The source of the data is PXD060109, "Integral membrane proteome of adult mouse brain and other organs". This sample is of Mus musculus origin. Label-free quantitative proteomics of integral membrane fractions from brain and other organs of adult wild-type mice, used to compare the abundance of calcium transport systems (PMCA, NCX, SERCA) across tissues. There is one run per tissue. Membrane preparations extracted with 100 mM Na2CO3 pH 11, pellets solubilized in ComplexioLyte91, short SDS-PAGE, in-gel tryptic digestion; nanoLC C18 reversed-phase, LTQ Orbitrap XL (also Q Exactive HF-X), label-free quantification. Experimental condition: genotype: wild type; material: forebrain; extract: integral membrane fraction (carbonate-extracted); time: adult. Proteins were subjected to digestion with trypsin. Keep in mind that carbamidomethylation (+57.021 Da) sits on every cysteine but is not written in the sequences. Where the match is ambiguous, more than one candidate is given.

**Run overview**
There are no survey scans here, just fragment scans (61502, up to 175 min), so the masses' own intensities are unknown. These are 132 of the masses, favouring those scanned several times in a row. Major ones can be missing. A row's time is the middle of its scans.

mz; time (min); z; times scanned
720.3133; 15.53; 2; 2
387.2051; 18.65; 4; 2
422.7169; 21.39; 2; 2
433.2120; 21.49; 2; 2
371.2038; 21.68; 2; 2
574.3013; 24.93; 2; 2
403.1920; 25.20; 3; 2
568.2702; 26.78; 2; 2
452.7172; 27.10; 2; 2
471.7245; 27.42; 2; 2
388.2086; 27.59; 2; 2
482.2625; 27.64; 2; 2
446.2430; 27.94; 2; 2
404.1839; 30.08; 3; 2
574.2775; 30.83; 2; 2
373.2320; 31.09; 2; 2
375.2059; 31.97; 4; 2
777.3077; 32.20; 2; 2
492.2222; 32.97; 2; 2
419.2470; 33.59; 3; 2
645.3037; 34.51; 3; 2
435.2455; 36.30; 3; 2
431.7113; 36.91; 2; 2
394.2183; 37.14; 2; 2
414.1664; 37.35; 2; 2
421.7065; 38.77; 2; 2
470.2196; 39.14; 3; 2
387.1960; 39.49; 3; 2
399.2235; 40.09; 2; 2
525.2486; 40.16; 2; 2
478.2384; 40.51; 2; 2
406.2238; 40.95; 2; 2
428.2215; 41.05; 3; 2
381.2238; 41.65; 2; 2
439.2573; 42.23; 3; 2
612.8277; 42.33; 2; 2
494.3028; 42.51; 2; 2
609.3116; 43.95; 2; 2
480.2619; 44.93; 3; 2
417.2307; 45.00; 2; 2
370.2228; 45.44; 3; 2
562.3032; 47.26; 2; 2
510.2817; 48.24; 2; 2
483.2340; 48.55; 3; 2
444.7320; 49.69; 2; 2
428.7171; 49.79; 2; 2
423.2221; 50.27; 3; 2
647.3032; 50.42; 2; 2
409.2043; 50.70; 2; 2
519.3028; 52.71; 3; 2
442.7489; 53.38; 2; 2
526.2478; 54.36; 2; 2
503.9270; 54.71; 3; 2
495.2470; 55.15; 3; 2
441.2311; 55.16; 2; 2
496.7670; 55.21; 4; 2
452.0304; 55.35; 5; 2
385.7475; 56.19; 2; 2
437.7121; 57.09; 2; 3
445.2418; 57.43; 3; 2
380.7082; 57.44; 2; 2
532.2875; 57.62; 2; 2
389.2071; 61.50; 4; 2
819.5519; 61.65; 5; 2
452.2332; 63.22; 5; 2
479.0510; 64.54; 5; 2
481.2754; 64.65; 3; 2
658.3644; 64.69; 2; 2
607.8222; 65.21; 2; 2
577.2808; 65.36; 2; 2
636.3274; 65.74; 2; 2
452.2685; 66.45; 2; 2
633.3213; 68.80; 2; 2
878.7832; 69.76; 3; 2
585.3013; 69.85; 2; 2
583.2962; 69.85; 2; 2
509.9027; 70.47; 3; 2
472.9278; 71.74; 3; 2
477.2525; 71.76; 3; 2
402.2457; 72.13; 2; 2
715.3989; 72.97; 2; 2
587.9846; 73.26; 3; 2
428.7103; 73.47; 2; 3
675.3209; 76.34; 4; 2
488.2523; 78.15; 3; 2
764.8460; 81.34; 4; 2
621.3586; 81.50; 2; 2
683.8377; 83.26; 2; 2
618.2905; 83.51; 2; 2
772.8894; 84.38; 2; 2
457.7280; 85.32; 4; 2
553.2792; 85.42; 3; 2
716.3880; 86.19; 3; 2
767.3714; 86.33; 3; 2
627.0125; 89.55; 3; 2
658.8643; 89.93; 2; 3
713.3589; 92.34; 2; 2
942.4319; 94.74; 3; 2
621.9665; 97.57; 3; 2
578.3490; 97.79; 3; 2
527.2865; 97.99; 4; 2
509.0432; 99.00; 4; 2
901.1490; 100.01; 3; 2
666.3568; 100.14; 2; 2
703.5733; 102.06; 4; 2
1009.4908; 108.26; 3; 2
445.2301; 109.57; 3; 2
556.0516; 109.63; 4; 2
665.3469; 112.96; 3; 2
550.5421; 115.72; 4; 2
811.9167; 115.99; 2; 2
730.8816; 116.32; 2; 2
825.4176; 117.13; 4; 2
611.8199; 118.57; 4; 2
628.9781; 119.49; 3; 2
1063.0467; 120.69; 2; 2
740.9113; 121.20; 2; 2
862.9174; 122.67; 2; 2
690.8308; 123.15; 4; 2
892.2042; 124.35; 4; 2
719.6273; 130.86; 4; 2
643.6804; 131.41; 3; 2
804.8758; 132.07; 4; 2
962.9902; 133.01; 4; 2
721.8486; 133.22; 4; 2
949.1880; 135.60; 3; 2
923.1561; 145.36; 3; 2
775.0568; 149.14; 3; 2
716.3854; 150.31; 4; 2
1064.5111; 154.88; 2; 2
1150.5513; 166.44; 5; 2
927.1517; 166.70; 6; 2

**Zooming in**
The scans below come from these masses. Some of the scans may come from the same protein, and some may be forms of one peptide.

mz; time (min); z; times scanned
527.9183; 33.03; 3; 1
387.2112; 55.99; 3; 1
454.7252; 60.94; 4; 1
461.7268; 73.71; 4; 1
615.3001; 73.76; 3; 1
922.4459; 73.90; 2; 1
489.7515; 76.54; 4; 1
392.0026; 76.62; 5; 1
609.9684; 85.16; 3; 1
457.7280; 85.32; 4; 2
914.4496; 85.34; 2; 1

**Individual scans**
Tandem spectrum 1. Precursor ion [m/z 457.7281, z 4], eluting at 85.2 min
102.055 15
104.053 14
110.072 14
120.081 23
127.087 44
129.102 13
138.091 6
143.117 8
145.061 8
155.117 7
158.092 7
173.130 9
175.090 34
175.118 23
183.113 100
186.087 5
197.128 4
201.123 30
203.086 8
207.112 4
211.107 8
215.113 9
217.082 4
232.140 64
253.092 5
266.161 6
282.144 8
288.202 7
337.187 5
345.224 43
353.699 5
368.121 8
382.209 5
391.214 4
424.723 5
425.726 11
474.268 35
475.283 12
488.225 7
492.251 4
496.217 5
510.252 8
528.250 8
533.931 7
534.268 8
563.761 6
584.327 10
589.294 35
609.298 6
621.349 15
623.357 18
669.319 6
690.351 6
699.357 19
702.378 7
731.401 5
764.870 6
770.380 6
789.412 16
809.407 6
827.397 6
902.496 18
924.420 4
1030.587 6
Best candidate: EVAMDDHKLSLDELGR, probability 99%
From: Sodium/potassium-transporting ATPase subunit alpha-2 (Atp1a2, Q6PIE5)
Peak annotations:
175.118  y1 +R
232.140  y2 +G
345.224  y3 +L
474.268  y4 +E
589.294  y5 +D
702.378  y6 +L
789.412  y7 +S
902.496  y8 +L
1030.587  y9 +K
584.327  y10(2+) +H
699.357  y12(2+) +DD
764.870  y13(2+) +M
510.252  y13(3+)
533.931  y14(3+) +A
563.761  b10(2+)
827.397  b15(2+)
158.092  y1-17
215.113  y2-17
690.351  y12-18(2+)
211.107  b2-18
282.144  b3-18
102.055  a1
201.123  a2
175.090  internal-AM-28
203.086  internal-AM
253.092  internal-DH
266.161  internal-HK
368.121  internal-DDH
496.217  internal-DDHK
104.053  imm. M
110.072  imm. H
534.268  y14(3+) isotope

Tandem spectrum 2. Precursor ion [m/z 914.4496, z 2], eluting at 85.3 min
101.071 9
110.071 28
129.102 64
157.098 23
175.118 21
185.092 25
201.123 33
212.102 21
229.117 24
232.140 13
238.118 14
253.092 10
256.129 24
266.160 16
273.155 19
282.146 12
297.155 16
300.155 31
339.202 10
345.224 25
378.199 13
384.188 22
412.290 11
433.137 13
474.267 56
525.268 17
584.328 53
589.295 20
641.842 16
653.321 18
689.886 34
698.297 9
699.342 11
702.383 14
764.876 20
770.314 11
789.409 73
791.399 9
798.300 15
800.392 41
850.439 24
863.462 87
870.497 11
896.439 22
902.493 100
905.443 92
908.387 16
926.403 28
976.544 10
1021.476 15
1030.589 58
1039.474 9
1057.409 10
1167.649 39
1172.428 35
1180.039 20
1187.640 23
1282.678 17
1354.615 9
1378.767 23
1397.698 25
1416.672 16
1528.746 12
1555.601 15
The same neutral mass as scan 1, in a different charge state and at about the same time. Recurring here: scan 1's y4, y5, y6, y7, y8, y9, y10(2+) and y13(2+).
Best candidate: EVAMDDHKLSLDELGR, probability 99%
From: Sodium/potassium-transporting ATPase subunit alpha-2 (Atp1a2, Q6PIE5)
Peak annotations:
175.118  y1 +R
232.140  y2 +G
345.224  y3 +L
474.267  y4 +E
589.295  y5 +D
702.383  y6 +L
789.409  y7 +S
902.493  y8 +L
1030.589  y9 +K
1167.649  y10 +H
584.328  y10(2+)
1282.678  y11 +D
641.842  y11(2+)
1397.698  y12 +D
1528.746  y13 +M
764.876  y13(2+)
800.392  y14(2+) +A
229.117  b2 +EV
300.155  b3 +A
798.300  b7
926.403  b8 +K
1039.474  b9 +L
1354.615  b12 +SLD
282.146  b3-18
908.387  b8-18
1021.476  b9-18
201.123  a2
770.314  a7
905.443  precursor-18(2+)
253.092  internal-DH
266.160  internal-HK
433.137  internal-AMDD
110.071  imm. H

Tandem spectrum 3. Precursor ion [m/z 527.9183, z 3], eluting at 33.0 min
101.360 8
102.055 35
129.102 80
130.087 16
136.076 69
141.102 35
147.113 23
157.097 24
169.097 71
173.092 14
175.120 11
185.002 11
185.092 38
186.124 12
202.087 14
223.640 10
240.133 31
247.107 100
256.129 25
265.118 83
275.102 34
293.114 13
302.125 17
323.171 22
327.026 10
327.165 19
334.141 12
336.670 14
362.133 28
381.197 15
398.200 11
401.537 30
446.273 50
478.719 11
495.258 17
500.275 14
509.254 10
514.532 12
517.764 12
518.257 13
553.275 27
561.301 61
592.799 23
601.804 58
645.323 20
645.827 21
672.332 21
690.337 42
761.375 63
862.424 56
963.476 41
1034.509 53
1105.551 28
Best candidate: EYSPAATTAEN(+0.98)GGGKK, probability 99%
From: Sodium/potassium-transporting ATPase subunit alpha-2 (Atp1a2, Q6PIE5)
Peak annotations:
147.113  y1 +K
446.273  y5
223.640  y5(2+)
561.301  y6 +N(+0.98)
690.337  y7 +E
761.375  y8 +A
381.197  y8(2+)
862.424  y9 +T
963.476  y10 +T
1034.509  y11 +A
517.764  y11(2+)
1105.551  y12 +A
553.275  y12(2+)
601.804  y13(2+) +P
401.537  y13(3+)
645.323  y14(2+) +S
293.114  b2 +EY
129.102  y1-18
130.087  y1-17
672.332  y7-18
336.670  y7-18(2+)
509.254  y11-17(2+)
592.799  y13-18(2+)
275.102  b2-18
362.133  b3-18
102.055  a1
265.118  a2
141.102  internal-PA-28
157.097  internal-SP-28
169.097  internal-PA
173.092  internal-AT
185.092  internal-SP
186.124  internal-GK
240.133  internal-PAA
256.129  internal-SPA
327.165  internal-SPAA
136.076  imm. Y
645.827  y14(2+) isotope

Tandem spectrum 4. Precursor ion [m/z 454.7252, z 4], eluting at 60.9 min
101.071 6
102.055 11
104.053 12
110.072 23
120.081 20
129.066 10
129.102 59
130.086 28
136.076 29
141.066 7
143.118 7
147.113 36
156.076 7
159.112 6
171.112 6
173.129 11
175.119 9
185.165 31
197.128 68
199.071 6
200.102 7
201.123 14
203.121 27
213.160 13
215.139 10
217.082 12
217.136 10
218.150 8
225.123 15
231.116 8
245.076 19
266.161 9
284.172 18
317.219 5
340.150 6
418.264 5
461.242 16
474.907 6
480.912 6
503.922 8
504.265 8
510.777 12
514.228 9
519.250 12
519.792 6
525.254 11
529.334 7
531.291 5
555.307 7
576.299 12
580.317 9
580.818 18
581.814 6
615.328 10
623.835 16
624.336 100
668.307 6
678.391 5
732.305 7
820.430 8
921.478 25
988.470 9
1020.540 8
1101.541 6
Best candidate: ELDELKKEVAM(+15.99)DDHK, probability 90%
From: Sodium/potassium-transporting ATPase subunit alpha-2 (Atp1a2, Q6PIE5)
Peak annotations:
147.113  y1 +K
284.172  y2 +H
200.102  y3(2+) +D
514.228  y4 +D
732.305  y6 +AM(+15.99)
525.254  y13(3+)
129.102  y1-18
130.086  y1-17
266.161  y2-18
225.123  b2-18
340.150  b3-18
102.055  a1
215.139  a2
104.053  imm. M
110.072  imm. H

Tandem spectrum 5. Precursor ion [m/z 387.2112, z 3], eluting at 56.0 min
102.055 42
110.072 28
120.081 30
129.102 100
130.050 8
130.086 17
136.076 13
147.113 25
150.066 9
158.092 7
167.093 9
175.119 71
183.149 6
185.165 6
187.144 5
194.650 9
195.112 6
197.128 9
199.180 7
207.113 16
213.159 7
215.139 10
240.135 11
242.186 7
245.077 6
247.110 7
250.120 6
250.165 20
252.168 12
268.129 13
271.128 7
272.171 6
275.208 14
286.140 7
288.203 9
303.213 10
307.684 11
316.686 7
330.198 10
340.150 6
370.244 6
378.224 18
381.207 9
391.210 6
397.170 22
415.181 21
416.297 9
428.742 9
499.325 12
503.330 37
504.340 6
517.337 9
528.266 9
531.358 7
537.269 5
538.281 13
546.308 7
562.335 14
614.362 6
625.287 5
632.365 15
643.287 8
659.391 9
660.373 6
Best candidate: (+27.99)-EKELDELKK, probability 80%; else EK(+27.99)ELDELKK, probability 5%
From: Sodium/potassium-transporting ATPase subunit alpha-2 (Atp1a2, Q6PIE5)
Peak annotations, assuming the first:
147.113  y1 +K
275.208  y2 +K
194.650  y3(2+) +L
517.337  y4 +E
632.365  y5 +D
316.686  y5(2+)
286.140  b2 +(+27.99)-EK
415.181  b3 +E
528.266  b4 +L
643.287  b5 +D
129.102  y1-18
130.086  y1-17
499.325  y4-18
250.165  y4-18(2+)
307.684  y5-18(2+)
428.742  y7-18(2+)
268.129  b2-18
397.170  b3-18
625.287  b5-18
130.050  a1
381.207  precursor-18(3+)
102.055  imm. E

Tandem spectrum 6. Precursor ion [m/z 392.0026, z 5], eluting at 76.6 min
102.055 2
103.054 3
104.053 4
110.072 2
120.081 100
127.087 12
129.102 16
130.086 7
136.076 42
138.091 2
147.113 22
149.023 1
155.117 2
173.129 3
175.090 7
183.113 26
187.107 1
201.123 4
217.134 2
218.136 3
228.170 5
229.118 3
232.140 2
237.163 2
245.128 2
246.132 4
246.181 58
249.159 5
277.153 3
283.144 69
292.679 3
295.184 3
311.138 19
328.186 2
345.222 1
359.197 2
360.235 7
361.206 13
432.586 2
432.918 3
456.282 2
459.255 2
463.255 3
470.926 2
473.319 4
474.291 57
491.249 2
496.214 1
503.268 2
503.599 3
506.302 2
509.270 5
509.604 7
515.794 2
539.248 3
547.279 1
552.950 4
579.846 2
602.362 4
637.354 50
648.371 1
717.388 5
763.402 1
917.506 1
Compared with scan 2, the neutral mass is about 128.09 Da heavier. Shared peaks include scan 2's b2. Shifted by that mass: scan 2's y2 to 360.235 (y3 here), y3 to 473.319 (y4 here), y4 to 602.362 (y5 here), y5 to 717.388 (y6 here), y7 to 917.506 (y8 here).
Best candidate: EVAMDDHKLSLDELGRK, probability 99%
From: Sodium/potassium-transporting ATPase subunit alpha-2 (Atp1a2, Q6PIE5)
Peak annotations:
147.113  y1 +K
360.235  y3 +GR
473.319  y4 +L
237.163  y4(2+)
602.362  y5 +E
717.388  y6 +D
359.197  y6(2+)
917.506  y8 +SL
459.255  y8(2+)
515.794  y9(2+) +L
579.846  y10(2+) +K
648.371  y11(2+) +H
432.586  y11(3+)
470.926  y12(3+) +D
763.402  y13(2+) +D
509.270  y13(3+)
552.950  y14(3+) +M
229.118  b2 +EV
129.102  y1-18
130.086  y1-17
292.679  y5-18(2+)
102.055  a1
201.123  a2
104.053  imm. M
110.072  imm. H
432.918  y11(3+) isotope
509.604  y13(3+) isotope

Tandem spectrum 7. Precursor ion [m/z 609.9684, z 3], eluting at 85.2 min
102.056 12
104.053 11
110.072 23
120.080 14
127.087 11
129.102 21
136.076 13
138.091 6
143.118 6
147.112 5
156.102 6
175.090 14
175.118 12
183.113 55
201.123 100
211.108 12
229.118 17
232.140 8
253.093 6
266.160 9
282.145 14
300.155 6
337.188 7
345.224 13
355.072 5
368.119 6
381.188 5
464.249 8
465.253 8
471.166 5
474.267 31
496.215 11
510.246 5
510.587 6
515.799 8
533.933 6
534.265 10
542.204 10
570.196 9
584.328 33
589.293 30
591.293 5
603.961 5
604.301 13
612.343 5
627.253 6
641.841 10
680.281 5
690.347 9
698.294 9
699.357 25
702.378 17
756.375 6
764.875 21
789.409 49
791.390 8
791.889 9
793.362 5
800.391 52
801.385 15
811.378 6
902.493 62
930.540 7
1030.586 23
Same neutral mass as scan 1, in a different charge state and at about the same time. Recurring here: scan 1's y6, y7, y8, y9, y10(2+), y12(2+), y13(2+) and y14(3+).
Best candidate: EVAMDDHKLSLDELGR, probability 99%
From: Sodium/potassium-transporting ATPase subunit alpha-2 (Atp1a2, Q6PIE5)
Peak annotations:
175.118  y1 +R
232.140  y2 +G
345.224  y3 +L
474.267  y4 +E
589.293  y5 +D
702.378  y6 +L
789.409  y7 +S
902.493  y8 +L
1030.586  y9 +K
515.799  y9(2+)
584.328  y10(2+) +H
641.841  y11(2+) +D
699.357  y12(2+) +D
764.875  y13(2+) +M
800.391  y14(2+) +A
533.933  y14(3+)
229.118  b2 +EV
300.155  b3 +A
690.347  y12-18(2+)
791.390  y14-18(2+)
211.108  b2-18
282.145  b3-18
102.056  a1
201.123  a2
603.961  precursor-18(3+)
253.093  internal-DH
266.160  internal-HK
368.119  internal-DDH
381.188  internal-DHK
496.215  internal-DDHK
104.053  imm. M
110.072  imm. H
534.265  y14(3+) isotope
791.889  y14-18(2+) isotope

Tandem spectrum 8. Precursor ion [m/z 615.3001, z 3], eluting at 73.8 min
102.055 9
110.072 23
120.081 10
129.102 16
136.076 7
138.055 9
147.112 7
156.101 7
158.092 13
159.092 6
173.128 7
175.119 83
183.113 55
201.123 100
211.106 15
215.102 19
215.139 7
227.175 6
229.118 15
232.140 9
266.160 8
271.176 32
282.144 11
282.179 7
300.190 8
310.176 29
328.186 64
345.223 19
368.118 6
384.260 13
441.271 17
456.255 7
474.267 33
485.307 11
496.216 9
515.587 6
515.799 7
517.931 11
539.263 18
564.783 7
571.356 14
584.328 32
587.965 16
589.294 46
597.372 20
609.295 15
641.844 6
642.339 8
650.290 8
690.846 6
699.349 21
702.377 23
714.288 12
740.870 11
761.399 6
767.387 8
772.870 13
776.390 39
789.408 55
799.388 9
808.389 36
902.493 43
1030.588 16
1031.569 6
Compared with scan 2, the neutral mass is about 15.99 Da heavier. Recurring here: scan 2's y4, y5, y6, y7, y8, y9, y10(2+) and y11(2+). Shifted by that mass, divided by the ion's charge: that scan's y13(2+) to 772.870, y14(2+) to 808.389.
Best candidate: EVAM(+15.99)DDHKLSLDELGR, probability 99%
From: Sodium/potassium-transporting ATPase subunit alpha-2 (Atp1a2, Q6PIE5)
Peak annotations:
175.119  y1 +R
232.140  y2 +G
345.223  y3 +L
474.267  y4 +E
589.294  y5 +D
702.377  y6 +L
789.408  y7 +S
902.493  y8 +L
1030.588  y9 +K
515.799  y9(2+)
584.328  y10(2+) +H
641.844  y11(2+) +D
699.349  y12(2+) +D
772.870  y13(2+) +M(+15.99)
515.587  y13(3+)
808.389  y14(2+) +A
539.263  y14(3+)
229.118  b2 +EV
158.092  y1-17
456.255  y4-18
690.846  y12-17(2+)
740.870  y13-64(2+)
776.390  y14-64(2+)
799.388  y14-18(2+)
211.106  b2-18
282.144  b3-18
102.055  a1
201.123  a2
609.295  precursor-18(3+)
266.160  internal-HK
368.118  internal-DDH
496.216  internal-DDHK
110.072  imm. H

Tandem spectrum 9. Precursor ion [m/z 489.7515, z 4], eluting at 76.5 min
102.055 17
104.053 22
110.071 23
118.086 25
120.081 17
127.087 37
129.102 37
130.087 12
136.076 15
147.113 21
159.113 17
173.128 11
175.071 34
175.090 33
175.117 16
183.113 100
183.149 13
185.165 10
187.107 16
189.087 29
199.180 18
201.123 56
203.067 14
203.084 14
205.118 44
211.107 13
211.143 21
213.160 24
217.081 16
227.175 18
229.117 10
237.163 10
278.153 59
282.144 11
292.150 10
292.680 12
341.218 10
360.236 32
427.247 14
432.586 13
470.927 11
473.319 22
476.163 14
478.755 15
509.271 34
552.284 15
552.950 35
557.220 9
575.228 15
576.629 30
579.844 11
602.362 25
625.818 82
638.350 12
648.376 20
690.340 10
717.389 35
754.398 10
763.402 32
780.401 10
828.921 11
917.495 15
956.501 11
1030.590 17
Same neutral mass as scan 6, at another charge and at about the same time. Recurring here: that scan's y6, y10(2+), y11(2+), y11(3+), y12(3+), y13(2+), y13(3+) and y14(3+).
Best candidate: EVAMDDHKLSLDELGRK, probability 99%
From: Sodium/potassium-transporting ATPase subunit alpha-2 (Atp1a2, Q6PIE5)
Peak annotations:
147.113  y1 +K
360.236  y3 +GR
473.319  y4 +L
237.163  y4(2+)
602.362  y5 +E
717.389  y6 +D
1030.590  y9 +LSL
579.844  y10(2+) +K
648.376  y11(2+) +H
432.586  y11(3+)
470.927  y12(3+) +D
763.402  y13(2+) +D
509.271  y13(3+)
828.921  y14(2+) +M
552.950  y14(3+)
576.629  y15(3+) +A
229.117  b2 +EV
129.102  y1-18
130.087  y1-17
292.680  y5-18(2+)
754.398  y13-18(2+)
211.107  b2-18
282.144  b3-18
102.055  a1
201.123  a2
104.053  imm. M
110.071  imm. H

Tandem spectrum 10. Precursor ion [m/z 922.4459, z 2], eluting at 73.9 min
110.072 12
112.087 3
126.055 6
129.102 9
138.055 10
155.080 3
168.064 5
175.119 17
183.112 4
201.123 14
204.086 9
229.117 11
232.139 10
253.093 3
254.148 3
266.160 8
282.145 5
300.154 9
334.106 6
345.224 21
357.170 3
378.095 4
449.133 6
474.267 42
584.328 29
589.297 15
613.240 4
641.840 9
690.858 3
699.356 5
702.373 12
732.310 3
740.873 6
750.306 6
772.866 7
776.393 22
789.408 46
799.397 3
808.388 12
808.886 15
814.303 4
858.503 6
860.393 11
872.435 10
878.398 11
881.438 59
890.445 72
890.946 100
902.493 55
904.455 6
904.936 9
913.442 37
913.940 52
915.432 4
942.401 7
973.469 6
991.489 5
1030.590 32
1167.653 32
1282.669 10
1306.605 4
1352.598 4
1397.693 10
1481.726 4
The same neutral mass as scan 8, in a different charge state and at about the same time. Recurring here: scan 8's y7, y8, y9, y10(2+), y11(2+), y12(2+), y13(2+) and y14(2+).
Best candidate: EVAM(+15.99)DDHKLSLDELGR, probability 99%
From: Sodium/potassium-transporting ATPase subunit alpha-2 (Atp1a2, Q6PIE5)
Peak annotations:
175.119  y1 +R
232.139  y2 +G
345.224  y3 +L
474.267  y4 +E
589.297  y5 +D
702.373  y6 +L
789.408  y7 +S
902.493  y8 +L
1030.590  y9 +K
1167.653  y10 +H
584.328  y10(2+)
1282.669  y11 +D
641.840  y11(2+)
1397.693  y12 +D
699.356  y12(2+)
772.866  y13(2+) +M(+15.99)
808.388  y14(2+) +A
229.117  b2 +EV
300.154  b3 +A
814.303  b7
942.401  b8 +K
740.873  y13-64(2+)
776.393  y14-64(2+)
799.397  y14-18(2+)
282.145  b3-18
750.306  b7-64
878.398  b8-64
991.489  b9-64
1352.598  b12-18
201.123  a2
890.445  precursor-64(2+)
913.442  precursor-18(2+)
913.940  precursor-17(2+)
253.093  internal-DH
266.160  internal-HK
334.106  internal-AM(+15.99)D
378.095  internal-M(+15.99)DD
449.133  internal-AM(+15.99)DD
110.072  imm. H
112.087  imm. R-17
808.886  y14(2+) isotope
890.946  precursor-64(2+) isotope

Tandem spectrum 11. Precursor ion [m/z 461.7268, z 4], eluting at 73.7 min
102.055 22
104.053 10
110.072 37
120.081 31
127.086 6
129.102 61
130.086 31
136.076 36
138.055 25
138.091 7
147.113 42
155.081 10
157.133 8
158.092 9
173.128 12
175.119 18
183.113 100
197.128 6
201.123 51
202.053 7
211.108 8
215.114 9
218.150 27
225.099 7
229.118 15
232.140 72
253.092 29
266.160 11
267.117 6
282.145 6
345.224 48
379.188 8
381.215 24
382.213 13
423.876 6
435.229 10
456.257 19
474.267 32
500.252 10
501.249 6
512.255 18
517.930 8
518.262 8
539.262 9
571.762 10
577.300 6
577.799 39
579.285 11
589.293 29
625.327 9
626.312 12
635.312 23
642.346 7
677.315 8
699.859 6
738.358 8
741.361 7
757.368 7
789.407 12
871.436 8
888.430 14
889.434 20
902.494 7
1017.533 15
Same neutral mass as scan 8, at another charge and at about the same time. Shared peaks include scan 8's y1, y2, y3, y4, y5, y7, y8 and y14(3+).
Best candidate: EVAM(+15.99)DDHKLSLDELGR, probability 99%
From: Sodium/potassium-transporting ATPase subunit alpha-2 (Atp1a2, Q6PIE5)
Peak annotations:
175.119  y1 +R
232.140  y2 +G
345.224  y3 +L
474.267  y4 +E
589.293  y5 +D
789.407  y7 +SL
902.494  y8 +L
539.262  y14(3+)
229.118  b2 +EV
571.762  b10(2+)
158.092  y1-17
215.114  y2-17
456.257  y4-18
211.108  b2-18
282.145  b3-18
102.055  a1
201.123  a2
104.053  imm. M
110.072  imm. H

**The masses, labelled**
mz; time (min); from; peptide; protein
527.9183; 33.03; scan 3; EYSPAATTAEN(+0.98)GGGKK; Atp1a2
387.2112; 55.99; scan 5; (+27.99)-EKELDELKK (site uncertain); Atp1a2
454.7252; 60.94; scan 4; ELDELKKEVAM(+15.99)DDHK; Atp1a2
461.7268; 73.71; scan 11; EVAM(+15.99)DDHKLSLDELGR; Atp1a2
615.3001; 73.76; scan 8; EVAM(+15.99)DDHKLSLDELGR; Atp1a2
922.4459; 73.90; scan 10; EVAM(+15.99)DDHKLSLDELGR; Atp1a2
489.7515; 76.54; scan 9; EVAMDDHKLSLDELGRK; Atp1a2
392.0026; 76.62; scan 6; EVAMDDHKLSLDELGRK; Atp1a2
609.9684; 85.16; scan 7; EVAMDDHKLSLDELGR; Atp1a2
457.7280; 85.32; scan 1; EVAMDDHKLSLDELGR; Atp1a2
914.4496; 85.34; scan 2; EVAMDDHKLSLDELGR; Atp1a2

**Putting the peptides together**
- Scans 1, 2, 3, 4, 5, 6, 7, 8, 9, 10 and 11: 5 peptides of Sodium/potassium-transporting ATPase subunit alpha-2 (Atp1a2, Q6PIE5). These scans cover residues 8-23 and 27-52 of its 1020 residues.